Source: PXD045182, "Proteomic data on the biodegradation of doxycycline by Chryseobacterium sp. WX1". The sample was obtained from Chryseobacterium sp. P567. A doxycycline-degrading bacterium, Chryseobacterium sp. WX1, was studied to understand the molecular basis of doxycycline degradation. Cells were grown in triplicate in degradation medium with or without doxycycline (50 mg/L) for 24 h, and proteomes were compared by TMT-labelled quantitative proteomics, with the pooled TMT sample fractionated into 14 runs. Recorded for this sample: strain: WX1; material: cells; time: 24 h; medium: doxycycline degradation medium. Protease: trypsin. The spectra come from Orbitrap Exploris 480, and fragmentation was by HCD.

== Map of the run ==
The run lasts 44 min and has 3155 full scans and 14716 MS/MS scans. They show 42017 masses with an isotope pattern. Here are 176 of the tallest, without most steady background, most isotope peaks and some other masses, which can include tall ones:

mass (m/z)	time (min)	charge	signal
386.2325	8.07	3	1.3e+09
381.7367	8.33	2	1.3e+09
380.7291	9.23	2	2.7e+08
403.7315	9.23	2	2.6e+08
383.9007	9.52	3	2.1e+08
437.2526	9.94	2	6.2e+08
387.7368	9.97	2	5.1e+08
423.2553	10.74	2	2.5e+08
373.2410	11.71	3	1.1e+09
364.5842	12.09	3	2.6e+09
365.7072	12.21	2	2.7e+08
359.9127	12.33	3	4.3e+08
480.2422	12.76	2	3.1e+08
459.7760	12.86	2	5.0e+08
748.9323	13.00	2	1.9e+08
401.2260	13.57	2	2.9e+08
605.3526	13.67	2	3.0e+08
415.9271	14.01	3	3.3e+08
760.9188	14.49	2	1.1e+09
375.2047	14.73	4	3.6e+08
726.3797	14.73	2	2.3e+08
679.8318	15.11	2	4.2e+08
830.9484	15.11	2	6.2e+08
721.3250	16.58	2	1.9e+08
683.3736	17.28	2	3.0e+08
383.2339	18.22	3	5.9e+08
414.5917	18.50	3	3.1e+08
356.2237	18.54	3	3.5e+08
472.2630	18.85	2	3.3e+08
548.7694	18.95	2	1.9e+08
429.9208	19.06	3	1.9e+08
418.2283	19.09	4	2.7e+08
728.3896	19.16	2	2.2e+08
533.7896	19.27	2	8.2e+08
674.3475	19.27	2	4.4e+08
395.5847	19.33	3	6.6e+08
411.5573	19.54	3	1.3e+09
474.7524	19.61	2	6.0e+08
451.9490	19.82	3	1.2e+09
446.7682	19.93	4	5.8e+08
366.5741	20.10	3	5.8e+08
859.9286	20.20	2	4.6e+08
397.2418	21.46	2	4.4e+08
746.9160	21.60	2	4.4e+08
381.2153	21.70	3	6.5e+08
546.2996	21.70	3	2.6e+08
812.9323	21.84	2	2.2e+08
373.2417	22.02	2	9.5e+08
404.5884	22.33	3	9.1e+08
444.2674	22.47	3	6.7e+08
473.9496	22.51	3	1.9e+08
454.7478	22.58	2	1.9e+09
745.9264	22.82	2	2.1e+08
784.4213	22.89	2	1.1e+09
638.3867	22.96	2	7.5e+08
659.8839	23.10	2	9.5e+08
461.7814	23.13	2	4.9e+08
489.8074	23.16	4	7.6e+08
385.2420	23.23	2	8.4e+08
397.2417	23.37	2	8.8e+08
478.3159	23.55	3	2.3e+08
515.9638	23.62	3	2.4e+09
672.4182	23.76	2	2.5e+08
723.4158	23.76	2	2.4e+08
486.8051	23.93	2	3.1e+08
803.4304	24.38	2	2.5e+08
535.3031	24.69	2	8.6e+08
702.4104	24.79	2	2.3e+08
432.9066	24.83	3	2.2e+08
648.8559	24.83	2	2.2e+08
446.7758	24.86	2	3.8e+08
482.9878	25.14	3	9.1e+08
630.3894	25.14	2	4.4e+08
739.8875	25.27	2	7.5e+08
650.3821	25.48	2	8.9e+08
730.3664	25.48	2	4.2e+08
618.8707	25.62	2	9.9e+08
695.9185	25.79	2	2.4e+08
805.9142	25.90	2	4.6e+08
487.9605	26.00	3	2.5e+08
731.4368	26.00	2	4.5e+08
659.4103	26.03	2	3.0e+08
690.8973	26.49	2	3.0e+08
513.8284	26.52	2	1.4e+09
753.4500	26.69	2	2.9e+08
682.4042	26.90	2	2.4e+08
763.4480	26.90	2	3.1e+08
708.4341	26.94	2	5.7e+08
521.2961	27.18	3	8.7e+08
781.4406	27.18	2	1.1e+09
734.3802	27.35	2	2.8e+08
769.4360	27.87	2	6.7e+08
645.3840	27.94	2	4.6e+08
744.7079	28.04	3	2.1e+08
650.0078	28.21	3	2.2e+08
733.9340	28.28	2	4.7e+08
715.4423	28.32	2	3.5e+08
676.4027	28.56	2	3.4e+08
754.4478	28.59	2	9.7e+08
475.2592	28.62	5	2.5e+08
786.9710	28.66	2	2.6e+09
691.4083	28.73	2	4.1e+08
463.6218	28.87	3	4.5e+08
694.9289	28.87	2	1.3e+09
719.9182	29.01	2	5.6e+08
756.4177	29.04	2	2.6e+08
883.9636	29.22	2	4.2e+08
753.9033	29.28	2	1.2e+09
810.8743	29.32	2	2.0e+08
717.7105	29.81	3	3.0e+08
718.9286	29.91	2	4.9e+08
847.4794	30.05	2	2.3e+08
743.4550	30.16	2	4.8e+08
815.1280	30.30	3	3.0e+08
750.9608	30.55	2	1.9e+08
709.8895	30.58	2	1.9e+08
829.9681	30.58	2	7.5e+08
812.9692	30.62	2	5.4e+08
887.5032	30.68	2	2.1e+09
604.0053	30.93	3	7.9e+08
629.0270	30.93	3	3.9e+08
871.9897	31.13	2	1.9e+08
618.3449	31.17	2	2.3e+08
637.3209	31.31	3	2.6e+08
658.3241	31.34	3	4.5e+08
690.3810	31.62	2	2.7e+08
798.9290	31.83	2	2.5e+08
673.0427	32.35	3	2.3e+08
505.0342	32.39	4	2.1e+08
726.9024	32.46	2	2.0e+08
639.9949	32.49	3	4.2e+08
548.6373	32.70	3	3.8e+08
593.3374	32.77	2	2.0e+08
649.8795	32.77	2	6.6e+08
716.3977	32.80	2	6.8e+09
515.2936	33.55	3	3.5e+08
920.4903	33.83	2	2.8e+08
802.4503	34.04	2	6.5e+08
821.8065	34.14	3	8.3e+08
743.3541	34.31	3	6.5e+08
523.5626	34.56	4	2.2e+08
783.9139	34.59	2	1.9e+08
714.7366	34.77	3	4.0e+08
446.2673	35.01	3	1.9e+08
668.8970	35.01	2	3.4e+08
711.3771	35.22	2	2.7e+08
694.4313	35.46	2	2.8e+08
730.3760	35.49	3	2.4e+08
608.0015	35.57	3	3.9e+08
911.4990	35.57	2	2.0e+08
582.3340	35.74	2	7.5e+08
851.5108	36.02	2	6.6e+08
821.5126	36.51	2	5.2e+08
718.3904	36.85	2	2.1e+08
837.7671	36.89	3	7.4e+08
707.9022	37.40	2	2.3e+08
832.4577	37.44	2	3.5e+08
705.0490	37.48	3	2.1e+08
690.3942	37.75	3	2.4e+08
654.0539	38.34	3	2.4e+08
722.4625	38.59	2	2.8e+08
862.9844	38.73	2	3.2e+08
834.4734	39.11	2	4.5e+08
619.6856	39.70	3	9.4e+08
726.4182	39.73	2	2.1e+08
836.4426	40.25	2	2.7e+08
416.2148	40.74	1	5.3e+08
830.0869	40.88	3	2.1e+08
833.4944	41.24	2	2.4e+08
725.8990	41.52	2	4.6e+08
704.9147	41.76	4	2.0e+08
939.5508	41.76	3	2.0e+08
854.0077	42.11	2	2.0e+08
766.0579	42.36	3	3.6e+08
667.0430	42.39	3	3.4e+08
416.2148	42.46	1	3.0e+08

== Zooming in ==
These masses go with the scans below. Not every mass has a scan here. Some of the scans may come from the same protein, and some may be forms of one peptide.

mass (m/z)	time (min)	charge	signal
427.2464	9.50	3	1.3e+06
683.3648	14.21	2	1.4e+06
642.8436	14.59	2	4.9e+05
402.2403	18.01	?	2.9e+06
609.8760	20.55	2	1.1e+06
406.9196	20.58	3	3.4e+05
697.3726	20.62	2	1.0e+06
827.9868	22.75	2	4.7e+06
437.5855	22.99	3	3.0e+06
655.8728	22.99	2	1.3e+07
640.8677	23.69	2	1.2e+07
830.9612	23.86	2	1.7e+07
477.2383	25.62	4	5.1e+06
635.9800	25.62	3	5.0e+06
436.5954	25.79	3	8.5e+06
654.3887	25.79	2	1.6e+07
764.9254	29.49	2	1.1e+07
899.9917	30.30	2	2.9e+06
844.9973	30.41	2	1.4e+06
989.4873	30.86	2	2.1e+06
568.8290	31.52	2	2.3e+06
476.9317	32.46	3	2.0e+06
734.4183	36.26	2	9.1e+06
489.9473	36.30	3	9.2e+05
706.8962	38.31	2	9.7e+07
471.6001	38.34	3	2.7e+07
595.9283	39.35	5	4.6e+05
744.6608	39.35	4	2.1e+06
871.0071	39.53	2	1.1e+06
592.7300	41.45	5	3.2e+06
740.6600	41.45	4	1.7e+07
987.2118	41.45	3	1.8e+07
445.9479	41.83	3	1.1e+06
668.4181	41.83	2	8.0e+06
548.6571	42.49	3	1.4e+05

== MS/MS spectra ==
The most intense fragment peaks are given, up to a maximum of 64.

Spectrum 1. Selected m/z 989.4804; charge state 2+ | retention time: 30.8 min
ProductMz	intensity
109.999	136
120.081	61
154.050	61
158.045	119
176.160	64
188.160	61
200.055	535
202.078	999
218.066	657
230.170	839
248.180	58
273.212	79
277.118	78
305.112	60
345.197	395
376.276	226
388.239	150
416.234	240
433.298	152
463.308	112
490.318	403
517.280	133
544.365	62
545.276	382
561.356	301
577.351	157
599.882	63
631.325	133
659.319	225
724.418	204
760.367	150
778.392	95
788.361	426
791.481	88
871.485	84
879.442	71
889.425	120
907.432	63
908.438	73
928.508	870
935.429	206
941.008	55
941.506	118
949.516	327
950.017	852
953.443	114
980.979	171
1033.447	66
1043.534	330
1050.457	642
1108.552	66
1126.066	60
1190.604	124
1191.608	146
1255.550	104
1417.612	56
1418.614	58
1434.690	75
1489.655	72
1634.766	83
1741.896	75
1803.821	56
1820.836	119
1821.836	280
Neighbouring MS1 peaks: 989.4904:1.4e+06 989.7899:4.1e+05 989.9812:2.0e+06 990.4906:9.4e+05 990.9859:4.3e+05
Leading candidate: (tmt)-DAENEFN(deam)GFYAGGK(tmt)
Conf.: 0.99
Not ruled out: none
From: Uncharacterized protein (EG352_12520, A0AAD0YX27, Chryseobacterium indologenes)
Peak identities: 120.081 -> imm(F) | 230.170 -> intact tag | 277.118 -> int EF | 345.197 -> b1 | 376.276 -> y1 | 388.239 -> a2 | 416.234 -> b2 | 433.298 -> y2 | 490.318 -> y3 | 517.280 -> a3 | 545.276 -> b3 | 561.356 -> y4 | 631.325 -> a4 | 659.319 -> b4 | 724.418 -> y5 | 760.367 -> a5 | 788.361 -> b5 | 871.485 -> y6 | 907.432 -> a6 | 908.438 -> a6 M+1 | 928.508 -> y7 | 935.429 -> b6 | 1043.534 -> y8 | 1050.457 -> b7 | 1190.604 -> y9 | 1191.608 -> y9 M+1 | 1417.612 -> b10 | 1418.614 -> b10 M+1

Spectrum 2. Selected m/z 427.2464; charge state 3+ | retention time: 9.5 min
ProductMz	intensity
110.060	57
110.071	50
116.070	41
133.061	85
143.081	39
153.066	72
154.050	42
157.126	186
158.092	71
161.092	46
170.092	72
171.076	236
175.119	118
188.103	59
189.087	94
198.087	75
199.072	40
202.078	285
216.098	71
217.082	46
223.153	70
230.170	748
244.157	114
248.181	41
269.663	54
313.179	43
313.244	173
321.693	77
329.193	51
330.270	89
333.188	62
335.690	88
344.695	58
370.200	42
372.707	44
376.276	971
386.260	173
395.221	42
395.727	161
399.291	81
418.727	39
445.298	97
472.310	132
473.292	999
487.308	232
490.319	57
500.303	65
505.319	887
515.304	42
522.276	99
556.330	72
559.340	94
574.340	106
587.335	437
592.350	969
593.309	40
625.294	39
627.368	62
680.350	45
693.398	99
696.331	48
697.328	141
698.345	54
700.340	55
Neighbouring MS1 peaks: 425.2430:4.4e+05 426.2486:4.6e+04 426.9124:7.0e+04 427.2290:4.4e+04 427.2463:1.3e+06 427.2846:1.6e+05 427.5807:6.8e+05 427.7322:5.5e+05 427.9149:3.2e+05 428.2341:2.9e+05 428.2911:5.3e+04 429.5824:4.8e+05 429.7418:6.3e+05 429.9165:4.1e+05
Leading candidate: DK(tmt)NTSEK(tmt)
Conf.: 0.95
Not ruled out: none
From: S1/P1 Nuclease (EU348_11205, A0A411DMY0, Chryseobacterium indologenes)
Peak identities: 161.092 -> int TS-CO | 171.076 -> int TS-H2O | 188.103 -> int NT-CO | 189.087 -> int TS | 198.087 -> int NT-H2O | 199.072 -> int SE-H2O | 216.098 -> int NT | 217.082 -> int SE | 230.170 -> intact tag | 244.157 -> y2-H2O++ | 335.690 -> b4-H2O++ | 344.695 -> b4++ | 376.276 -> y1 | 395.221 -> y5-H2O++ | 445.298 -> a2 | 472.310 -> int K(tmt)N | 473.292 -> b2 | 487.308 -> y2-H2O | 505.319 -> y2 | 559.340 -> a3 | 574.340 -> y3-H2O | 587.335 -> b3 | 592.350 -> y3 | 693.398 -> y4

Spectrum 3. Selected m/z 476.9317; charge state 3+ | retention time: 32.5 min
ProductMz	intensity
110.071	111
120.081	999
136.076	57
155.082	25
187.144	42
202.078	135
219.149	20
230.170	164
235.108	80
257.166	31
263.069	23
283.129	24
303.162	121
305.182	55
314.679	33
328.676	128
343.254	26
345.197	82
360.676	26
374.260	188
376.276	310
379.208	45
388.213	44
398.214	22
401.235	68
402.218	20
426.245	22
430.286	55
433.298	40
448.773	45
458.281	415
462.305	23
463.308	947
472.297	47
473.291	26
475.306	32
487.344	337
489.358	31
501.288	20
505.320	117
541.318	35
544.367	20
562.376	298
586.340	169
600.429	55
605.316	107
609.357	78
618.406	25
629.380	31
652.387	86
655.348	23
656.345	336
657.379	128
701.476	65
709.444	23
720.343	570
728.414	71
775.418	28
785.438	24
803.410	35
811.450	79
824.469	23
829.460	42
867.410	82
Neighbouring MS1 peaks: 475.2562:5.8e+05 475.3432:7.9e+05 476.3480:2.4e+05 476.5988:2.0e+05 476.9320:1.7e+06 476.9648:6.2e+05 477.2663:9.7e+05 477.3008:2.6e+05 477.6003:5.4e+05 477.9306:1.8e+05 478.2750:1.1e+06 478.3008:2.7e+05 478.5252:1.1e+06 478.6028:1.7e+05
Leading candidate: (tmt)-DIM(ox)DFVSK(tmt)
Conf.: 0.99
Not ruled out: none
From: Insulinase family protein (EU348_21315, A0A411DTD9, Chryseobacterium indologenes)
Peak identities: 120.081 -> imm(F) | 230.170 -> intact tag | 263.069 -> int M(ox)D | 345.197 -> b1 | 376.276 -> y1 | 430.286 -> a2 | 458.281 -> b2 | 463.308 -> y2 | 541.318 -> b3-CH4SO | 544.367 -> y3-H2O | 562.376 -> y3 | 605.316 -> b3 | 656.345 -> b4-CH4SO | 709.444 -> y4 | 720.343 -> b4 | 803.410 -> b5-CH4SO | 824.469 -> y5 | 867.410 -> b5

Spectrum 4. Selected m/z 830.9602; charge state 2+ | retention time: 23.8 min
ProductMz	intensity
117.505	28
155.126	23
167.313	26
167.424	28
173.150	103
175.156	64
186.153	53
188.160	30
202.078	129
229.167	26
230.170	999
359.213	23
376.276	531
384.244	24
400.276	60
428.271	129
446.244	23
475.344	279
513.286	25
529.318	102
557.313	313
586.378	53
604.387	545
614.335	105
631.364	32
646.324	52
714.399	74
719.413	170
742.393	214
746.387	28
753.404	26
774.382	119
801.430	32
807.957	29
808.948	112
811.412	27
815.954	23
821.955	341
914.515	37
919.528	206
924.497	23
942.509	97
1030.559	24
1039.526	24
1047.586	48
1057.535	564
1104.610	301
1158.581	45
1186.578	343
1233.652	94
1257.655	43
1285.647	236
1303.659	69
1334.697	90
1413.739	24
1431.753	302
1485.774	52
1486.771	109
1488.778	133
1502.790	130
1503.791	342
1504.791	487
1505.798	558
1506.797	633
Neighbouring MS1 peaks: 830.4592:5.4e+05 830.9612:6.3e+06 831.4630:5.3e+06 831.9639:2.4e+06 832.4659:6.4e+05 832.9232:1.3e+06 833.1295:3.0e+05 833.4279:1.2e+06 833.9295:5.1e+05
Leading candidate: (tmt)-PTEGQSLDEVK(tmt)
Conf.: 0.99
Not ruled out: none
From: Insulinase family protein (EU348_21315, A0A411DTD9, Chryseobacterium indologenes)
Peak identities: 230.170 -> intact tag | 376.276 -> y1 | 400.276 -> a2 | 428.271 -> b2 | 475.344 -> y2 | 529.318 -> a3 | 557.313 -> b3 | 586.378 -> y3-H2O | 604.387 -> y3 | 614.335 -> b4 | 714.399 -> a5 | 719.413 -> y4 | 742.393 -> b5 | 811.412 -> b6-H2O | 821.955 -> precursor-H2O++ | 914.515 -> a7 | 919.528 -> y6 | 924.497 -> b7-H2O | 942.509 -> b7 | 1030.559 -> y7-NH3 | 1039.526 -> b8-H2O | 1047.586 -> y7 | 1057.535 -> b8 | 1104.610 -> y8 | 1158.581 -> a9 | 1186.578 -> b9 | 1233.652 -> y9 | 1257.655 -> a10 | 1285.647 -> b10 | 1334.697 -> y10

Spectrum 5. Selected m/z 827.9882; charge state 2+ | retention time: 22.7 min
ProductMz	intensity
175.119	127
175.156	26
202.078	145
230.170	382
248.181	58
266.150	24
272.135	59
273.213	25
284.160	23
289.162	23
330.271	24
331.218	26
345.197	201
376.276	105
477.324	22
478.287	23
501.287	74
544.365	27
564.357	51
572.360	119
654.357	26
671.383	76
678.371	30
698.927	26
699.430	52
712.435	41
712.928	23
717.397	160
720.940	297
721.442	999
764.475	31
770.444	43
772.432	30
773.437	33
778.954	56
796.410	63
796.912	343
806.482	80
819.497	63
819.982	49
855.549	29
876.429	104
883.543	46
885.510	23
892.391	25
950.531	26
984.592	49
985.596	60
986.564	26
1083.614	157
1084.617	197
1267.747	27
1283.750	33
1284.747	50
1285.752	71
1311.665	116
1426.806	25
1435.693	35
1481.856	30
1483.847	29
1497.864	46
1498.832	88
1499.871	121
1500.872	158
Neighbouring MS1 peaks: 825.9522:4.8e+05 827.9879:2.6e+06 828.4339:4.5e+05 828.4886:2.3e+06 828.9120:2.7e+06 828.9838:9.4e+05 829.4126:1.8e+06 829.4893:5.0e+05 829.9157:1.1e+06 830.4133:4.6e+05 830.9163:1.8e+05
Leading candidate: VDK(tmt)PTITPVSVNR
Conf.: 0.99
Not ruled out: none
From: Insulinase family protein (EU348_21315, A0A411DTD9, Chryseobacterium indologenes)
Peak identities: 175.119 -> y1 | 230.170 -> intact tag | 266.150 -> int PVS-H2O | 272.135 -> y2-NH3 | 284.160 -> int PVS | 289.162 -> y2 | 544.365 -> a3 | 572.360 -> b3 | 654.357 -> y6-NH3 | 671.383 -> y6 | 720.940 -> y11++ | 772.432 -> y7 | 855.549 -> a6 | 883.543 -> b6 | 885.510 -> y8 | 984.592 -> b7 | 985.596 -> b7 M+1 | 986.564 -> y9 | 1083.614 -> y10 | 1084.617 -> y10 M+1 | 1267.747 -> b10

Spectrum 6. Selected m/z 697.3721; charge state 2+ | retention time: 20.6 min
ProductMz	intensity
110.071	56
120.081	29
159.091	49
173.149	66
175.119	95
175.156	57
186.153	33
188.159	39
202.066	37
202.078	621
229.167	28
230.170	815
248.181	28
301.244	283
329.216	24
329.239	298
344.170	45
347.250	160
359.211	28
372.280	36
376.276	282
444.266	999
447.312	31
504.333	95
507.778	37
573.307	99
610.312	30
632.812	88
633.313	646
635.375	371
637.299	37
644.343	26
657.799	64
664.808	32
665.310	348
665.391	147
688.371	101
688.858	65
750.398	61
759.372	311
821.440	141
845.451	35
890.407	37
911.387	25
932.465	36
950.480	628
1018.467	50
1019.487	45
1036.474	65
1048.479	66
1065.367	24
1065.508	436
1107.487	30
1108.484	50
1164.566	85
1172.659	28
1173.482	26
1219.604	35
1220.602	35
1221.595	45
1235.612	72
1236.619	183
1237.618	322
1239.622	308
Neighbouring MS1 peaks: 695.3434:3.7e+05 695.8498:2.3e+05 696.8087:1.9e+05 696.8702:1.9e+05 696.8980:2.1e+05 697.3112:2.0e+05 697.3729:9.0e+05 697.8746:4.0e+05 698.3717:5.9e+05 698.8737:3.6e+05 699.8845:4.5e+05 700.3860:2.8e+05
Leading candidate: (tmt)-VN(deam)EADMQK(tmt)
Conf.: 0.99
Not ruled out: none
From: Insulinase family protein (EU348_21315, A0A411DTD9, Chryseobacterium indologenes)
Peak identities: 230.170 -> intact tag | 301.244 -> a1 | 329.239 -> b1 | 376.276 -> y1 | 444.266 -> b2 | 504.333 -> y2 | 573.307 -> b3 | 635.375 -> y3 | 644.343 -> b4 | 688.371 -> precursor-H2O++ | 688.858 -> precursor-NH3++ | 750.398 -> y4 | 759.372 -> b5 | 821.440 -> y5 | 890.407 -> b6 | 932.465 -> y6-H2O | 950.480 -> y6 | 1018.467 -> b7 | 1048.479 -> y7-NH3 | 1065.508 -> y7

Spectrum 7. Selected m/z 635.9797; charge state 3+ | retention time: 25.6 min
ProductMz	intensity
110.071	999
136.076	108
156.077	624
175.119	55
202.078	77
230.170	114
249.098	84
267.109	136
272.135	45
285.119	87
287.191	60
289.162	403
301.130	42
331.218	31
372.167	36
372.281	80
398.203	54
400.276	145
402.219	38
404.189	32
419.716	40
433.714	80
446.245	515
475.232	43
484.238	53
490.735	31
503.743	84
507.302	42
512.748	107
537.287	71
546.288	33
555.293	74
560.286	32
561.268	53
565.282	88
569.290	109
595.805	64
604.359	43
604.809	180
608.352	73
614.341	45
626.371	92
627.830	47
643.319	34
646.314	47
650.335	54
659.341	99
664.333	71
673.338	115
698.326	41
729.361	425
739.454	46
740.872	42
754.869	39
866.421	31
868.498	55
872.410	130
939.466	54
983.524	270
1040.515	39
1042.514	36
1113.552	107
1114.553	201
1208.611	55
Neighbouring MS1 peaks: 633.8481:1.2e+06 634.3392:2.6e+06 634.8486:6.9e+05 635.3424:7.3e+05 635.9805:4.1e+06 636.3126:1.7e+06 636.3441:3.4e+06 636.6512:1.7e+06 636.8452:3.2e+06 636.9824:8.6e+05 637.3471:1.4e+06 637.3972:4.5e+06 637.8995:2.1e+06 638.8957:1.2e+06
Leading candidate: (tmt)-TDPADHTGLAHYLEH
Conf.: 0.99
Not ruled out: none
From: Insulinase family protein (EU348_21315, A0A411DTD9, Chryseobacterium indologenes)
Peak identities: 110.071 -> imm(H) | 136.076 -> imm(Y) | 156.077 -> y1 | 230.170 -> intact tag | 267.109 -> y2-H2O | 272.135 -> y4-H2O++ | 285.119 -> y2 | 301.130 -> int HY | 331.218 -> b1 | 372.167 -> int AHY | 398.203 -> y3 | 433.714 -> b6++ | 446.245 -> b2 | 475.232 -> b7-H2O++ | 484.238 -> b7++ | 503.743 -> b8-H2O++ | 512.748 -> b8++ | 560.286 -> b9-H2O++ | 561.268 -> y4 | 569.290 -> b9++ | 595.805 -> b10-H2O++ | 604.809 -> b10++ | 614.341 -> b4 | 664.333 -> b11-H2O++ | 673.338 -> b11++ | 698.326 -> y5 | 729.361 -> b5 | 754.869 -> b12++ | 866.421 -> b6 | 939.466 -> y8 | 1040.515 -> y9 | 1208.611 -> b10

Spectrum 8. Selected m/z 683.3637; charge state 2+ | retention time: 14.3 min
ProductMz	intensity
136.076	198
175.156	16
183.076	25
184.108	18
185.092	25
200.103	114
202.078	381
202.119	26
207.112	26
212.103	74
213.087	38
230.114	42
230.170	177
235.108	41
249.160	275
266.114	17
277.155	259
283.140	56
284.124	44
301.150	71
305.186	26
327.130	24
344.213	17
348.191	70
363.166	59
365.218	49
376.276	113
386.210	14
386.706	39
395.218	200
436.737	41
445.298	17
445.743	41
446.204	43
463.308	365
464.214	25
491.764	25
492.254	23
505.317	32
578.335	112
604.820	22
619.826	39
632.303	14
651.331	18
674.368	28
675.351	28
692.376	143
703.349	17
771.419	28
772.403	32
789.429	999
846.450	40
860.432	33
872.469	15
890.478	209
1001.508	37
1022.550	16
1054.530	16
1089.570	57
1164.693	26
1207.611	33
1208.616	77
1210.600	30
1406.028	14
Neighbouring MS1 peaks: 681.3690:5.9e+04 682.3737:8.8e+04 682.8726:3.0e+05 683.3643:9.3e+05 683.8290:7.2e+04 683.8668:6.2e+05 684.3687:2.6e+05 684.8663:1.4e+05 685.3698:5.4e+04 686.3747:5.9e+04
Leading candidate: IYAQTPNDSK(tmt)
Conf.: 0.99
Not ruled out: none
From: S1/P1 Nuclease (EU348_11205, A0A411DMY0, Chryseobacterium indologenes)
Peak identities: 136.076 -> imm(Y) | 184.108 -> int PN-CO | 200.103 -> int AQ | 202.119 -> int QT-CO | 207.112 -> int YA-CO | 212.103 -> int PN | 230.114 -> int QT | 230.170 -> intact tag | 235.108 -> int YA | 249.160 -> a2 | 277.155 -> b2 | 283.140 -> int AQT-H2O | 301.150 -> int AQT | 327.130 -> int PND | 348.191 -> b3 | 363.166 -> int YAQ | 376.276 -> y1 | 386.210 -> y5-H2O++ | 386.706 -> y5-NH3++ | 395.218 -> y5++ | 436.737 -> y6-H2O++ | 445.298 -> y2-H2O | 445.743 -> y6++ | 463.308 -> y2 | 464.214 -> int YAQT | 578.335 -> y3 | 674.368 -> y4-H2O | 675.351 -> y4-NH3 | 692.376 -> y4 | 771.419 -> y5-H2O | 772.403 -> y5-NH3 | 789.429 -> y5 | 872.469 -> y6-H2O | 890.478 -> y6 | 1001.508 -> y7-NH3 | 1089.570 -> y8

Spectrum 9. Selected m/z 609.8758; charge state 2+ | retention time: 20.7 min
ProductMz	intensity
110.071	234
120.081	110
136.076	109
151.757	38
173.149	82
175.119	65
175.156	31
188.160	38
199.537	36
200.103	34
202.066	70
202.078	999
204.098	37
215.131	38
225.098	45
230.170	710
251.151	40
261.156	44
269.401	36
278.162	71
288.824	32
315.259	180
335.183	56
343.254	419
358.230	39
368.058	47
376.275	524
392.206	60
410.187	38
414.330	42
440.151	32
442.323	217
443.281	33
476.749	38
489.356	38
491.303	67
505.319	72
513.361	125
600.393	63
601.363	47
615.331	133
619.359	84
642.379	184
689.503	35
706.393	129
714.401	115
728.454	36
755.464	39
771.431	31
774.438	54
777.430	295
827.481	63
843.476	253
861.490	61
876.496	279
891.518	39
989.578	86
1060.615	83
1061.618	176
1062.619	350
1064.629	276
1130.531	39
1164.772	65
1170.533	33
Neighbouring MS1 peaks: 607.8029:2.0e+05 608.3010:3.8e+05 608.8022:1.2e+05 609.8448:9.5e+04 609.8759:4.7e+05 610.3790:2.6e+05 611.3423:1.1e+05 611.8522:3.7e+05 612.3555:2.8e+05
Leading candidate: (tmt)-LVASQDK(tmt)
Conf.: 0.99
Not ruled out: none
From: Insulinase family protein (EU348_21315, A0A411DTD9, Chryseobacterium indologenes)
Peak identities: 230.170 -> intact tag | 315.259 -> a1 | 343.254 -> b1 | 376.275 -> y1 | 414.330 -> a2 | 442.323 -> b2 | 491.303 -> y2 | 513.361 -> b3 | 600.393 -> b4 | 601.363 -> precursor-NH3++ | 619.359 -> y3 | 706.393 -> y4 | 728.454 -> b5 | 777.430 -> y5 | 843.476 -> b6 | 876.496 -> y6

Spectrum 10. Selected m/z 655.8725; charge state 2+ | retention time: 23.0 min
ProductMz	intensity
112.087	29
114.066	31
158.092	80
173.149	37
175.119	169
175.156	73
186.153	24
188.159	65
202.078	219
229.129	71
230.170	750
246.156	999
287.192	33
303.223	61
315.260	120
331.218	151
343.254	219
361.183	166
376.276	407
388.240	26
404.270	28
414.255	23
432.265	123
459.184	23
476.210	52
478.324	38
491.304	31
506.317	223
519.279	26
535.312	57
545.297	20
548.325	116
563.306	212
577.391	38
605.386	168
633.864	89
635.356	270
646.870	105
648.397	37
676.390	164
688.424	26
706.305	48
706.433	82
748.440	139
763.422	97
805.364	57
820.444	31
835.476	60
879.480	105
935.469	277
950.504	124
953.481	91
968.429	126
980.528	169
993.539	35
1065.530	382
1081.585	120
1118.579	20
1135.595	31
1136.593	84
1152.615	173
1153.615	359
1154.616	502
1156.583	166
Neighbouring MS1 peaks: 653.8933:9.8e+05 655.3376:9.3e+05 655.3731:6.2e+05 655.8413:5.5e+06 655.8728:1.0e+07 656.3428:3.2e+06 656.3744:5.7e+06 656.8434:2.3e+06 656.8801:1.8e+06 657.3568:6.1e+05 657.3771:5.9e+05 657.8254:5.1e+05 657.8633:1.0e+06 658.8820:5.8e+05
Leading candidate: (tmt)-TTMLSGDK(tmt)
Conf.: 0.99
Not ruled out: none
From: a variant or close relative of P-type Zn(2+) transporter (AOB46_14800, A0A0N0ZTF3, Chryseobacterium indologenes)
Peak identities: 230.170 -> intact tag | 303.223 -> a1 | 331.218 -> b1 | 376.276 -> y1 | 404.270 -> a2 | 414.255 -> b2-H2O | 432.265 -> b2 | 491.304 -> y2 | 535.312 -> a3 | 545.297 -> b3-H2O | 548.325 -> y3 | 563.306 -> b3 | 635.356 -> y4 | 646.870 -> precursor-H2O++ | 648.397 -> a4 | 676.390 -> b4 | 748.440 -> y5 | 763.422 -> b5 | 820.444 -> b6 | 879.480 -> y6 | 935.469 -> b7 | 980.528 -> y7

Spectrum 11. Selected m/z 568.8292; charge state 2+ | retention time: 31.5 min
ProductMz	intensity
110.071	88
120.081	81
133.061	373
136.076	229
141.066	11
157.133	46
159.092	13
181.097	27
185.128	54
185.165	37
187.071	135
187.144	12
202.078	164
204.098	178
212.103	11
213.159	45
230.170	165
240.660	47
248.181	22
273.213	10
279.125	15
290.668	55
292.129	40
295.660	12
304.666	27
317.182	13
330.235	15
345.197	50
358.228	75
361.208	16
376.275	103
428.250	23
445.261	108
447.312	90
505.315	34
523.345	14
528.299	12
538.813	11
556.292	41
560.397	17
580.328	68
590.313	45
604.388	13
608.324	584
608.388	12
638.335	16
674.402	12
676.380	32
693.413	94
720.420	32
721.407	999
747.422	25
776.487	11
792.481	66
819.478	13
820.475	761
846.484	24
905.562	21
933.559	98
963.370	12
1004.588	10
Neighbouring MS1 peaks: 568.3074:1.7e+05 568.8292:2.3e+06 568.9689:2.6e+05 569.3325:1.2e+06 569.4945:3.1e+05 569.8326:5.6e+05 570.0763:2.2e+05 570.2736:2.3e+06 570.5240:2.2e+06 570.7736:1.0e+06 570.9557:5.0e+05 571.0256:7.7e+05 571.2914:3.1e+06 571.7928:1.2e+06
Leading candidate: (tmt)-QSYIVLAN
Conf.: 0.99
Not ruled out: none
From: NAD(P)H-dependent oxidoreductase (EU348_17535, A0A411DRC6, Chryseobacterium indologenes)
Peak identities: 133.061 -> y1 | 136.076 -> imm(Y) | 157.133 -> int LA-CO | 185.128 -> int LA | 185.165 -> int IV-CO | 187.071 -> y2-NH3 | 204.098 -> y2 | 213.159 -> int IV | 230.170 -> intact tag | 317.182 -> y3 | 330.235 -> a1 | 358.228 -> b1 | 445.261 -> b2 | 580.328 -> a3 | 590.313 -> b3-H2O | 608.324 -> b3 | 693.413 -> a4 | 721.407 -> b4 | 792.481 -> a5 | 820.475 -> b5 | 905.562 -> a6 | 933.559 -> b6 | 1004.588 -> b7

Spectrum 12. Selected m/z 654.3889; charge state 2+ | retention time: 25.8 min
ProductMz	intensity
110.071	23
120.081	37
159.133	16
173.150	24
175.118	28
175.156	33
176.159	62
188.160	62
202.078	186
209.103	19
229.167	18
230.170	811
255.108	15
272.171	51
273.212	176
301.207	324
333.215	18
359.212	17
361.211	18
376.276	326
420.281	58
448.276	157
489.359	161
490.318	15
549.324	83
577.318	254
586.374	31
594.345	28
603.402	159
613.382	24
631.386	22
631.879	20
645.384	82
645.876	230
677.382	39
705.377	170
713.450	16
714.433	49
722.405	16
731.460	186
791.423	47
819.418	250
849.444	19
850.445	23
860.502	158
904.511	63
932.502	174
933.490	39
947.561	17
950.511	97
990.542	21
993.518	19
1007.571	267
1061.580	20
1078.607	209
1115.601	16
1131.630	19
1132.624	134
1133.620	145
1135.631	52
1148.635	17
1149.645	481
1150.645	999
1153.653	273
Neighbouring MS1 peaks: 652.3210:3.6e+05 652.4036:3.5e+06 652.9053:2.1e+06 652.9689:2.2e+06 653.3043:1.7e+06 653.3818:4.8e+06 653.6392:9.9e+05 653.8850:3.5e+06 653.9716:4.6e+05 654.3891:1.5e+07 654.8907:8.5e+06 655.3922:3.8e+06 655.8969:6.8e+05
Leading candidate: (tmt)-AFEQNLK(tmt)
Conf.: 0.99
Not ruled out: none
From: S1/P1 Nuclease (EU348_11205, A0A411DMY0, Chryseobacterium indologenes)
Peak identities: 120.081 -> imm(F) | 230.170 -> intact tag | 273.212 -> a1 | 301.207 -> b1 | 376.276 -> y1 | 420.281 -> a2 | 448.276 -> b2 | 489.359 -> y2 | 549.324 -> a3 | 577.318 -> b3 | 586.374 -> y3-NH3 | 603.402 -> y3 | 645.384 -> precursor-H2O++ | 645.876 -> precursor-NH3++ | 677.382 -> a4 | 705.377 -> b4 | 713.450 -> y4-H2O | 714.433 -> y4-NH3 | 731.460 -> y4 | 791.423 -> a5 | 819.418 -> b5 | 860.502 -> y5 | 904.511 -> a6 | 932.502 -> b6 | 990.542 -> y6-NH3 | 1007.571 -> y6

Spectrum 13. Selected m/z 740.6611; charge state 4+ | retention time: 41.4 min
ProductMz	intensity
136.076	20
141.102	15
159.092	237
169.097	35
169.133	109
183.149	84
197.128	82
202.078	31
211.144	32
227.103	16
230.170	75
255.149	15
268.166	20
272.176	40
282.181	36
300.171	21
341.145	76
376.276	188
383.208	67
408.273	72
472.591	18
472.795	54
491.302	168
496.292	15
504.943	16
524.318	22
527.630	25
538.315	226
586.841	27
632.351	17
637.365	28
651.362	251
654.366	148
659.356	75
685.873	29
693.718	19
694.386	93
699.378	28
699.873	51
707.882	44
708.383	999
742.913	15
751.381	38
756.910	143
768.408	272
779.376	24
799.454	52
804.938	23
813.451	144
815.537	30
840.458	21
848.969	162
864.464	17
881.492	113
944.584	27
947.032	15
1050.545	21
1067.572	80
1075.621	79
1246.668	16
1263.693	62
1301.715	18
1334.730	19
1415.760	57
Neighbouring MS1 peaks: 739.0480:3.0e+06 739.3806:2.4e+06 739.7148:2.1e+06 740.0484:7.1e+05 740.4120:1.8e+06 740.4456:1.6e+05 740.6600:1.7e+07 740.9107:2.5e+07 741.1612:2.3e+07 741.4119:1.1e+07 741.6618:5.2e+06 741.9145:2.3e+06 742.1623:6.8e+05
Leading candidate: (tmt)-K(tmt)IDEMPENPIAPVWLNYDK(tmt)
Conf.: 0.99
Not ruled out: none
From: Insulinase family protein (EU348_21315, A0A411DTD9, Chryseobacterium indologenes)
Peak identities: 136.076 -> imm(Y) | 141.102 -> int AP-CO | 159.092 -> imm(W) | 169.097 -> int AP | 169.133 -> int PV-CO | 183.149 -> int PI-CO | 197.128 -> int PV | 211.144 -> int PI | 227.103 -> int PE | 230.170 -> intact tag | 268.166 -> int APV | 272.176 -> int WL-CO | 282.181 -> int PIA | 300.171 -> int WL | 341.145 -> int PEN | 376.276 -> y1 | 383.208 -> int PVW | 408.273 -> b3++ | 472.795 -> b4++ | 491.302 -> y2 | 496.292 -> int PVWL | 538.315 -> b5++ | 586.841 -> b6++ | 632.351 -> y8++ | 651.362 -> b7++ | 654.366 -> y3 | 659.356 -> y9-NH3++ | 699.378 -> b8-H2O++ | 699.873 -> b8-NH3++ | 708.383 -> b8++ | 751.381 -> y4-NH3 | 756.910 -> b9++ | 768.408 -> y4 | 804.938 -> b10-NH3++ | 813.451 -> b10++ | 815.537 -> b3 | 840.458 -> b11-NH3++ | 848.969 -> b11++ | 864.464 -> y5-NH3 | 881.492 -> y5 | 944.584 -> b4 | 947.032 -> b13++ | 1050.545 -> y6-NH3 | 1067.572 -> y6 | 1075.621 -> b5 | 1246.668 -> y8-NH3 | 1263.693 -> y8 | 1301.715 -> b7 | 1334.730 -> y9 | 1415.760 -> b8

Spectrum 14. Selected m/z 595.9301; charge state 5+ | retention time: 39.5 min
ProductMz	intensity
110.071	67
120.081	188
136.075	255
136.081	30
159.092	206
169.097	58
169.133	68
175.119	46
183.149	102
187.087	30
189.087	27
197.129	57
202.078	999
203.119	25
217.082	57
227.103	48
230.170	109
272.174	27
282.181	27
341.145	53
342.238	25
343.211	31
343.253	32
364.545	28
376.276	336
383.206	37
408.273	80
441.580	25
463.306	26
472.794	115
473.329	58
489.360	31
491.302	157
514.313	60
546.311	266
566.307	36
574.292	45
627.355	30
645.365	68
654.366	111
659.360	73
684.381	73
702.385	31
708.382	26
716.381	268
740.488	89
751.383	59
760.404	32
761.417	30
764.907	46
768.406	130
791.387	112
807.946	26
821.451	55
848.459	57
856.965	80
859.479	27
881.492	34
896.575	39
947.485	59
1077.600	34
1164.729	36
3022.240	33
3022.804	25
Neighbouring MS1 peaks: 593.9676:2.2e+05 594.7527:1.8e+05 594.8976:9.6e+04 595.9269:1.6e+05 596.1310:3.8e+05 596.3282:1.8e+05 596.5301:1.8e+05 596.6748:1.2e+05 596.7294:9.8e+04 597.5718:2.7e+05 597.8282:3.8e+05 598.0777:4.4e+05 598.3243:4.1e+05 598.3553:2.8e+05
Relative to scan 13, this peptide measures about 16.00 Da heavier. Shared peaks include scan 13's b3++, b4++, y1, y2, y3, y4 and y5. Moved by the same mass, divided by the ion's charge: that scan's b5++ to 546.311, b7++ to 659.360, b8++ to 716.381, b9++ to 764.907, b10++ to 821.451.
Leading candidate: (tmt)-K(tmt)IDEM(ox)PENPIAPVWLNYDK(tmt)
Conf.: 0.99
Not ruled out: none
From: Insulinase family protein (EU348_21315, A0A411DTD9, Chryseobacterium indologenes)
Peak identities: 136.075 -> imm(Y) | 159.092 -> imm(W) | 169.097 -> int AP | 169.133 -> int PV-CO | 197.129 -> int PV | 227.103 -> int PE | 230.170 -> intact tag | 282.181 -> int PIA | 341.145 -> int PEN | 376.276 -> y1 | 383.206 -> int PVW | 408.273 -> b3++ | 472.794 -> b4++ | 491.302 -> y2 | 546.311 -> b5++ | 654.366 -> y3 | 659.360 -> b7++ | 716.381 -> b8++ | 751.383 -> y4-NH3 | 764.907 -> b9++ | 768.406 -> y4 | 821.451 -> b10++ | 848.459 -> b11-NH3++ | 856.965 -> b11++ | 881.492 -> y5

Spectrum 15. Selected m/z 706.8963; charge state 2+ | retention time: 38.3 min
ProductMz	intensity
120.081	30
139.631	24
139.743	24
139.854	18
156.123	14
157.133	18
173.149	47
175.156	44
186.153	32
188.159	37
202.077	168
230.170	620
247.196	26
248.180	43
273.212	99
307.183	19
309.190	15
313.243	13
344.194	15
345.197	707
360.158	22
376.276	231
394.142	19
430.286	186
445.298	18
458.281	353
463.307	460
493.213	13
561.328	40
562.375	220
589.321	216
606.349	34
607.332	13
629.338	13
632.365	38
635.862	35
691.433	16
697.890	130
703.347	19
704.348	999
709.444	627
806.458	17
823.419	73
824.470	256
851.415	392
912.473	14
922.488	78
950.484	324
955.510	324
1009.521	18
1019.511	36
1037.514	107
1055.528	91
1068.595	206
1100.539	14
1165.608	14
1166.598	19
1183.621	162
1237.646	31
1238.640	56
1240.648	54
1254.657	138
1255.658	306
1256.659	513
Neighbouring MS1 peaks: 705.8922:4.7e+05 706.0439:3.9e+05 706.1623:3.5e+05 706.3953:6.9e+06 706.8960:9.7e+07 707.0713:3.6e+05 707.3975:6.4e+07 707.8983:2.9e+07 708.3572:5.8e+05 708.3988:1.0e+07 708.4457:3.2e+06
Against scan 3, this peptide measures about 16.00 Da lighter. Recurring here: that scan's b1, b2, y1, y2, y3, y4 and y5. Shifted by that mass: that scan's b3 to 589.321, b4 to 704.348, b5 to 851.415.
Leading candidate: (tmt)-DIMDFVSK(tmt)
Conf.: 0.99
Not ruled out: none
From: Insulinase family protein (EU348_21315, A0A411DTD9, Chryseobacterium indologenes)
Peak identities: 120.081 -> imm(F) | 230.170 -> intact tag | 345.197 -> b1 | 360.158 -> int IMD | 376.276 -> y1 | 394.142 -> int MDF | 430.286 -> a2 | 445.298 -> y2-H2O | 458.281 -> b2 | 463.307 -> y2 | 493.213 -> int MDFV | 561.328 -> a3 | 562.375 -> y3 | 589.321 -> b3 | 691.433 -> y4-H2O | 697.890 -> precursor-H2O++ | 704.348 -> b4 | 709.444 -> y4 | 806.458 -> y5-H2O | 823.419 -> a5 | 824.470 -> y5 | 851.415 -> b5 | 922.488 -> a6 | 950.484 -> b6 | 955.510 -> y6 | 1009.521 -> a7 | 1019.511 -> b7-H2O | 1037.514 -> b7 | 1068.595 -> y7

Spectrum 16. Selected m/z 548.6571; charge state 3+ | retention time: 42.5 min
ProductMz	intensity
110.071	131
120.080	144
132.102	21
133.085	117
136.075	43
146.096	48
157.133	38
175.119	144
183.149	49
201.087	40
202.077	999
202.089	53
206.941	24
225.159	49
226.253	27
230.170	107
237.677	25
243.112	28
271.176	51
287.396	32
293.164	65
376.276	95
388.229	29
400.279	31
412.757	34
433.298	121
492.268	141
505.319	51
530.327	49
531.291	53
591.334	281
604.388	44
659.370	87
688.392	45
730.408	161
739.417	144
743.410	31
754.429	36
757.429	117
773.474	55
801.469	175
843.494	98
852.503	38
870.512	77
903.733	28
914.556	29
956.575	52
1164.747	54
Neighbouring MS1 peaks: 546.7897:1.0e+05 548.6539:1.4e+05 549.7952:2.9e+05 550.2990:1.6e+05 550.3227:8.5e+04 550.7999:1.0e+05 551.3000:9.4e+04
Leading candidate: (tmt)-FDVPLLAEELLR
Conf.: 0.99
Not ruled out: none
From: 3'-5' exonuclease (EU348_05530, A0A411DJZ2, Chryseobacterium indologenes)
Peak identities: 120.080 -> imm(F) | 175.119 -> y1 | 230.170 -> intact tag | 271.176 -> y2-NH3 | 492.268 -> b2 | 530.327 -> y4 | 591.334 -> b3 | 659.370 -> y5 | 688.392 -> b4 | 730.408 -> y6 | 773.474 -> a5 | 801.469 -> b5 | 843.494 -> y7 | 914.556 -> b6 | 956.575 -> y8

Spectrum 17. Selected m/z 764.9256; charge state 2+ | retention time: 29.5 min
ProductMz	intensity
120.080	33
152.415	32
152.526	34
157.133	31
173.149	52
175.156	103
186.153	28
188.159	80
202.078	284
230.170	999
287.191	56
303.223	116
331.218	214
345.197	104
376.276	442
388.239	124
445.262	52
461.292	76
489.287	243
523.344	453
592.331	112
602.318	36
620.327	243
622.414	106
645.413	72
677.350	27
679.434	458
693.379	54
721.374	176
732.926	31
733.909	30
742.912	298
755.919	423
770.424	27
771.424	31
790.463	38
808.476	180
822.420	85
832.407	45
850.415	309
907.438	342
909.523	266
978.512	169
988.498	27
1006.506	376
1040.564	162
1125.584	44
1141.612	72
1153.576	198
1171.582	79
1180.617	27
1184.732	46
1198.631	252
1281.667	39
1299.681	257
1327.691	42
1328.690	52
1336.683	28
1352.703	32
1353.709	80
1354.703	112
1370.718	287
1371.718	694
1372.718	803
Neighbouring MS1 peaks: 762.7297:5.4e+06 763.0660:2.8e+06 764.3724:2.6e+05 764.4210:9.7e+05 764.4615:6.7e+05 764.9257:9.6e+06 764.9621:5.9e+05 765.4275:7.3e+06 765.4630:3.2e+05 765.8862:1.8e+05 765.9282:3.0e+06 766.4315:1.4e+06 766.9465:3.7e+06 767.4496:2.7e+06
Leading candidate: (tmt)-TGTMTEGVFK(tmt)
Conf.: 0.99
Not ruled out: none
From: P-type Zn(2+) transporter (AOB46_14800, A0A0N0ZTF3, Chryseobacterium indologenes)
Peak identities: 120.080 -> imm(F) | 230.170 -> intact tag | 303.223 -> a1 | 331.218 -> b1 | 376.276 -> y1 | 388.239 -> b2 | 461.292 -> a3 | 489.287 -> b3 | 523.344 -> y2 | 592.331 -> a4 | 602.318 -> b4-H2O | 620.327 -> b4 | 622.414 -> y3 | 679.434 -> y4 | 693.379 -> a5 | 721.374 -> b5 | 755.919 -> precursor-H2O++ | 790.463 -> y5-H2O | 808.476 -> y5 | 822.420 -> a6 | 832.407 -> b6-H2O | 850.415 -> b6 | 907.438 -> b7 | 909.523 -> y6 | 978.512 -> a8 | 988.498 -> b8-H2O | 1006.506 -> b8 | 1040.564 -> y7 | 1125.584 -> a9 | 1141.612 -> y8 | 1153.576 -> b9 | 1180.617 -> y9-H2O | 1198.631 -> y9

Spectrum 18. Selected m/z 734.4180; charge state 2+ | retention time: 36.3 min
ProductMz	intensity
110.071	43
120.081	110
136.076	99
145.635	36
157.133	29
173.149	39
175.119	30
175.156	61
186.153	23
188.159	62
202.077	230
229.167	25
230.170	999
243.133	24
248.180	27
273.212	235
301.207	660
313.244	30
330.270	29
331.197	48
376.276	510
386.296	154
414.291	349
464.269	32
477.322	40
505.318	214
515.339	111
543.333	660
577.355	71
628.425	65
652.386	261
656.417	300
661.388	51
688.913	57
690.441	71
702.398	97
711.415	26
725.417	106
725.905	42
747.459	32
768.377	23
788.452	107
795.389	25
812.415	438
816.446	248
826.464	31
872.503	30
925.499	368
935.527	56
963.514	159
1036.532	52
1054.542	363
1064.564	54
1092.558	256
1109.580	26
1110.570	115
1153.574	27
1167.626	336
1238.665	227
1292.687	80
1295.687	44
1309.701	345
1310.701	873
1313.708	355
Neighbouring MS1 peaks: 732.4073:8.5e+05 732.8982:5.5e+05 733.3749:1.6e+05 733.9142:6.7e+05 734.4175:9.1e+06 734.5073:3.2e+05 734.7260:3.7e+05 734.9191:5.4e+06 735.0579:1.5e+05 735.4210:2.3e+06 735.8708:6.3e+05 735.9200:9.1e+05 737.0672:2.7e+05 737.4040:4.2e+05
Leading candidate: (tmt)-AIELC(cam)FEK(tmt)
Conf.: 0.99
Not ruled out: none
From: 2-succinyl-5-enolpyruvyl-6-hydroxy-3-cyclohexene-1-carboxylate synthase (menD, A0A411DP98, Chryseobacterium indologenes)
Peak identities: 120.081 -> imm(F) | 230.170 -> intact tag | 243.133 -> int IE | 273.212 -> a1 | 301.207 -> b1 | 376.276 -> y1 | 386.296 -> a2 | 414.291 -> b2 | 505.318 -> y2 | 515.339 -> a3 | 543.333 -> b3 | 628.425 -> a4 | 652.386 -> y3 | 656.417 -> b4 | 725.417 -> precursor-H2O++ | 725.905 -> precursor-NH3++ | 788.452 -> a5 | 795.389 -> y4-NH3 | 812.415 -> y4 | 816.446 -> b5 | 925.499 -> y5 | 935.527 -> a6 | 963.514 -> b6 | 1036.532 -> y6-H2O | 1054.542 -> y6 | 1064.564 -> a7 | 1092.558 -> b7 | 1167.626 -> y7

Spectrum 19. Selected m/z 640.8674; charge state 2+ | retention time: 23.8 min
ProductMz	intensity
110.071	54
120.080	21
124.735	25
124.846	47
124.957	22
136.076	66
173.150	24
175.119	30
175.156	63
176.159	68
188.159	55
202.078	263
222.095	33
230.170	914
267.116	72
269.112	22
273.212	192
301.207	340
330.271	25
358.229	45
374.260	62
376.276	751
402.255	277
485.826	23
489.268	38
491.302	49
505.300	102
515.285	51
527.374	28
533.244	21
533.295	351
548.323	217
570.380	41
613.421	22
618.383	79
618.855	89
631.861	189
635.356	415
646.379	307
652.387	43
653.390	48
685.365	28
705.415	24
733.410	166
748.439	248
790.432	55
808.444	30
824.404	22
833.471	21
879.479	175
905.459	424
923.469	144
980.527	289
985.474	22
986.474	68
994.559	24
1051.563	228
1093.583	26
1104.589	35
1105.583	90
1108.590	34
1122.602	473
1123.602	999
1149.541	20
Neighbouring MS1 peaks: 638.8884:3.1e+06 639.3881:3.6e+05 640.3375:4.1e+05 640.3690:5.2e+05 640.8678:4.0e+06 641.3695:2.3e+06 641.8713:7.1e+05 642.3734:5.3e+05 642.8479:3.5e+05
Leading candidate: (tmt)-ATMLSGDK(tmt)
Conf.: 0.99
Not ruled out: none
From: P-type Zn(2+) transporter (AOB46_14800, A0A0N0ZTF3, Chryseobacterium indologenes)
Peak identities: 230.170 -> intact tag | 273.212 -> a1 | 301.207 -> b1 | 374.260 -> a2 | 376.276 -> y1 | 402.255 -> b2 | 491.302 -> y2 | 505.300 -> a3 | 515.285 -> b3-H2O | 533.295 -> b3 | 548.323 -> y3 | 618.383 -> a4 | 631.861 -> precursor-H2O++ | 635.356 -> y4 | 646.379 -> b4 | 705.415 -> a5 | 733.410 -> b5 | 748.439 -> y5 | 790.432 -> b6 | 879.479 -> y6 | 905.459 -> b7 | 980.527 -> y7

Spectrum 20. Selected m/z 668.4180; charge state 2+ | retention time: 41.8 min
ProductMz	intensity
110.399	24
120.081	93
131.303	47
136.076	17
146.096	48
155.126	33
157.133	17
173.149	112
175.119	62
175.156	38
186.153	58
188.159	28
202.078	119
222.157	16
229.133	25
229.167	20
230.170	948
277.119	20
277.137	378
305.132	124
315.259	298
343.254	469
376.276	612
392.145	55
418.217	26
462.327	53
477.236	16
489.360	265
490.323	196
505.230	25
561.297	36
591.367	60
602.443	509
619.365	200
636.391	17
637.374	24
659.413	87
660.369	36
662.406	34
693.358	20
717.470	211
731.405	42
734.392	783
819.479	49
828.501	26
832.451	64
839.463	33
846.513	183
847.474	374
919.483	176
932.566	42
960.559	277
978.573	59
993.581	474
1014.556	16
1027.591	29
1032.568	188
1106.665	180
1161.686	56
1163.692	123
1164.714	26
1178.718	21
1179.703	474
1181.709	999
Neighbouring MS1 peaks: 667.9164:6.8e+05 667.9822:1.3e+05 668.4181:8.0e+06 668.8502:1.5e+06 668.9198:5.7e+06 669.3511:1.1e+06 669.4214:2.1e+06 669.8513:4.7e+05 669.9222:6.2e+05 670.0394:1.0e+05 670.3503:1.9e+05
Leading candidate: (tmt)-LFEDLIK(tmt)
Conf.: 0.95
Not ruled out: none
From: Insulinase family protein (EU348_21315, A0A411DTD9, Chryseobacterium indologenes)
Peak identities: 120.081 -> imm(F) | 230.170 -> intact tag | 277.119 -> int FE | 315.259 -> a1 | 343.254 -> b1 | 376.276 -> y1 | 392.145 -> int FED | 462.327 -> a2 | 489.360 -> y2 | 490.323 -> b2 | 505.230 -> int FEDL | 591.367 -> a3 | 602.443 -> y3 | 619.365 -> b3 | 659.413 -> precursor-H2O++ | 717.470 -> y4 | 734.392 -> b4 | 819.479 -> a5 | 828.501 -> y5-H2O | 846.513 -> y5 | 847.474 -> b5 | 932.566 -> a6 | 960.559 -> b6 | 993.581 -> y6

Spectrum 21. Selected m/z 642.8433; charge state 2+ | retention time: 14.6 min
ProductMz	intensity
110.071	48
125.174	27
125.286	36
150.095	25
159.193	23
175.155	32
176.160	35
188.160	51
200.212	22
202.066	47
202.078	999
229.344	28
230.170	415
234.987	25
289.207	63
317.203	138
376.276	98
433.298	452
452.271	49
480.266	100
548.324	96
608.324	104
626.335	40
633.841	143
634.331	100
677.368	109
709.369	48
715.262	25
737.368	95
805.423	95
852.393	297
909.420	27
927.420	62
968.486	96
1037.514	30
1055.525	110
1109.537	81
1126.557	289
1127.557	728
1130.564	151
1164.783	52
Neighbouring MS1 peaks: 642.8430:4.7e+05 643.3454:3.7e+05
Leading candidate: (tmt)-SYQEDGK(tmt)
Conf.: 0.99
Not ruled out: none
From: Uncharacterized protein (EU348_08840, A0A411DLN3, Chryseobacterium indologenes)
Peak identities: 230.170 -> intact tag | 289.207 -> a1 | 317.203 -> b1 | 376.276 -> y1 | 433.298 -> y2 | 452.271 -> a2 | 480.266 -> b2 | 548.324 -> y3 | 608.324 -> b3 | 633.841 -> precursor-H2O++ | 634.331 -> precursor-NH3++ | 677.368 -> y4 | 709.369 -> a4 | 737.368 -> b4 | 805.423 -> y5 | 852.393 -> b5 | 909.420 -> b6 | 968.486 -> y6

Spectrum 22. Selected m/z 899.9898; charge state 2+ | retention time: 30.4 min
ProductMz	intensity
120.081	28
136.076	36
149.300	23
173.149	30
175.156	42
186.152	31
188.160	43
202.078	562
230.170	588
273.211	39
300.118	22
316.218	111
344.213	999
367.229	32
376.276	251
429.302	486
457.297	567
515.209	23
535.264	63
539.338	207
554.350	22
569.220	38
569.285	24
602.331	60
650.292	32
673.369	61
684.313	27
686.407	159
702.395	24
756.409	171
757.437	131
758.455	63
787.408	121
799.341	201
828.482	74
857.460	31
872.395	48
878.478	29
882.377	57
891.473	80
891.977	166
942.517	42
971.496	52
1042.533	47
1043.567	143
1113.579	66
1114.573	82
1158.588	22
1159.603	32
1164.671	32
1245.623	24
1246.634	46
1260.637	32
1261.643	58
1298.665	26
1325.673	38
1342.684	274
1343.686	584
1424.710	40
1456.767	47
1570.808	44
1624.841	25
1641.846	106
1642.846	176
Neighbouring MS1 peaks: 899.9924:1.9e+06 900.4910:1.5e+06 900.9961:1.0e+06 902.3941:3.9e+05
Leading candidate: (tmt)-NIPSDTNAAFYK(tmt)
Conf.: 0.99
Not ruled out: none
From: Protein phosphatase 2C domain-containing protein (EU348_05425, A0A411DJX3, Chryseobacterium indologenes)
Peak identities: 120.081 -> imm(F) | 136.076 -> imm(Y) | 230.170 -> intact tag | 300.118 -> int PSD | 316.218 -> a1 | 344.213 -> b1 | 376.276 -> y1 | 429.302 -> a2 | 457.297 -> b2 | 515.209 -> int PSDTN | 539.338 -> y2 | 554.350 -> b3 | 686.407 -> y3 | 756.409 -> b5 | 757.437 -> y4 | 828.482 -> y5 | 857.460 -> b6 | 891.473 -> precursor-NH3++ | 891.977 -> precursor-NH3++ M+1 | 942.517 -> y6 | 971.496 -> b7 | 1042.533 -> b8 | 1043.567 -> y7 | 1113.579 -> b9 | 1114.573 -> b9 M+1 | 1158.588 -> y8 | 1245.623 -> y9 | 1260.637 -> b10 | 1325.673 -> y10-NH3 | 1342.684 -> y10

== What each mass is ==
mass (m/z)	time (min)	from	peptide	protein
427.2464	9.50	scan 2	DK(tmt)NTSEK(tmt)	S1/P1 Nuclease (A0A411DMY0)
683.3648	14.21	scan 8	IYAQTPNDSK(tmt)	S1/P1 Nuclease (A0A411DMY0)
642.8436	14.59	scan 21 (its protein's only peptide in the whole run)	(tmt)-SYQEDGK(tmt)	Uncharacterized protein (A0A411DLN3) (rests on one peptide)
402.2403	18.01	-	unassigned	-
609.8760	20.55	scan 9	(tmt)-LVASQDK(tmt)	Insulinase family protein (A0A411DTD9)
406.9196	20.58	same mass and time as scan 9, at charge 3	(tmt)-LVASQDK(tmt)	Insulinase family protein (A0A411DTD9)
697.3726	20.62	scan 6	(tmt)-VN(deam)EADMQK(tmt)	Insulinase family protein (A0A411DTD9)
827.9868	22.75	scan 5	VDK(tmt)PTITPVSVNR	Insulinase family protein (A0A411DTD9)
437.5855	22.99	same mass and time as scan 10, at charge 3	(tmt)-TTMLSGDK(tmt)	a variant or close relative of P-type Zn(2+) transporter (A0A0N0ZTF3)
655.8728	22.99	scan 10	(tmt)-TTMLSGDK(tmt)	a variant or close relative of P-type Zn(2+) transporter (A0A0N0ZTF3)
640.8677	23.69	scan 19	(tmt)-ATMLSGDK(tmt)	P-type Zn(2+) transporter (A0A0N0ZTF3)
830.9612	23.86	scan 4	(tmt)-PTEGQSLDEVK(tmt)	Insulinase family protein (A0A411DTD9)
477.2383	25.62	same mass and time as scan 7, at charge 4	(tmt)-TDPADHTGLAHYLEH	Insulinase family protein (A0A411DTD9)
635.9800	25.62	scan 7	(tmt)-TDPADHTGLAHYLEH	Insulinase family protein (A0A411DTD9)
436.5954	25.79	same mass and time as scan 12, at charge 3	(tmt)-AFEQNLK(tmt)	S1/P1 Nuclease (A0A411DMY0)
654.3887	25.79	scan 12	(tmt)-AFEQNLK(tmt)	S1/P1 Nuclease (A0A411DMY0)
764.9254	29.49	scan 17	(tmt)-TGTMTEGVFK(tmt)	P-type Zn(2+) transporter (A0A0N0ZTF3)
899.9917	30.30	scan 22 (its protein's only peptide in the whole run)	(tmt)-NIPSDTNAAFYK(tmt)	Protein phosphatase 2C domain-containing protein (A0A411DJX3) (rests on one peptide)
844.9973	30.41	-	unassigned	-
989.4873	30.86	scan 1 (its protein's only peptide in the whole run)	(tmt)-DAENEFN(deam)GFYAGGK(tmt)	Uncharacterized protein (A0AAD0YX27) (rests on one peptide)
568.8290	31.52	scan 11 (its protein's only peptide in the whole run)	(tmt)-QSYIVLAN	NAD(P)H-dependent oxidoreductase (A0A411DRC6) (rests on one peptide)
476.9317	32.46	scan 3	(tmt)-DIM(ox)DFVSK(tmt)	Insulinase family protein (A0A411DTD9)
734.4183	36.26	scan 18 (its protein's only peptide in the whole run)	(tmt)-AIELC(cam)FEK(tmt)	menD (rests on one peptide)
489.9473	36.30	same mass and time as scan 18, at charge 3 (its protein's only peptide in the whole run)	(tmt)-AIELC(cam)FEK(tmt)	menD (rests on one peptide)
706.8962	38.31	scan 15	(tmt)-DIMDFVSK(tmt)	Insulinase family protein (A0A411DTD9)
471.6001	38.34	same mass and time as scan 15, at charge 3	(tmt)-DIMDFVSK(tmt)	Insulinase family protein (A0A411DTD9)
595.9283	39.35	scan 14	(tmt)-K(tmt)IDEM(ox)PENPIAPVWLNYDK(tmt)	Insulinase family protein (A0A411DTD9)
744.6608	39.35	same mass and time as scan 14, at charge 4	(tmt)-K(tmt)IDEM(ox)PENPIAPVWLNYDK(tmt)	Insulinase family protein (A0A411DTD9)
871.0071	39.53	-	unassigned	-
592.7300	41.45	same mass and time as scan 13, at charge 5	(tmt)-K(tmt)IDEMPENPIAPVWLNYDK(tmt)	Insulinase family protein (A0A411DTD9)
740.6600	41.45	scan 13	(tmt)-K(tmt)IDEMPENPIAPVWLNYDK(tmt)	Insulinase family protein (A0A411DTD9)
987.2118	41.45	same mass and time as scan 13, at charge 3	(tmt)-K(tmt)IDEMPENPIAPVWLNYDK(tmt)	Insulinase family protein (A0A411DTD9)
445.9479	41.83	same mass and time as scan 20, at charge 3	(tmt)-LFEDLIK(tmt)	Insulinase family protein (A0A411DTD9)
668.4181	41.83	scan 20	(tmt)-LFEDLIK(tmt)	Insulinase family protein (A0A411DTD9)
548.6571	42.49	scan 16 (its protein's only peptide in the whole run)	(tmt)-FDVPLLAEELLR	3'-5' exonuclease (A0A411DJZ2) (rests on one peptide)

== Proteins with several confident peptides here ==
- Scans 2, 8 and 12: 3 peptides of S1/P1 Nuclease (EU348_11205, A0A411DMY0, Chryseobacterium indologenes). These scans cover residues 93-99, 119-125 and 222-231 of its 263 residues.
- Scans 3, 4, 5, 6, 7, 9, 13, 14, 15 and 20: 8 peptides of Insulinase family protein (EU348_21315, A0A411DTD9, Chryseobacterium indologenes). These scans cover residues 83-97, 400-410, 482-489, 512-524, 533-551, 647-653 and 950-964 of its 979 residues.
- Scans 10, 17 and 19: 3 peptides of P-type Zn(2+) transporter (AOB46_14800, A0A0N0ZTF3, Chryseobacterium indologenes) or of its close relatives.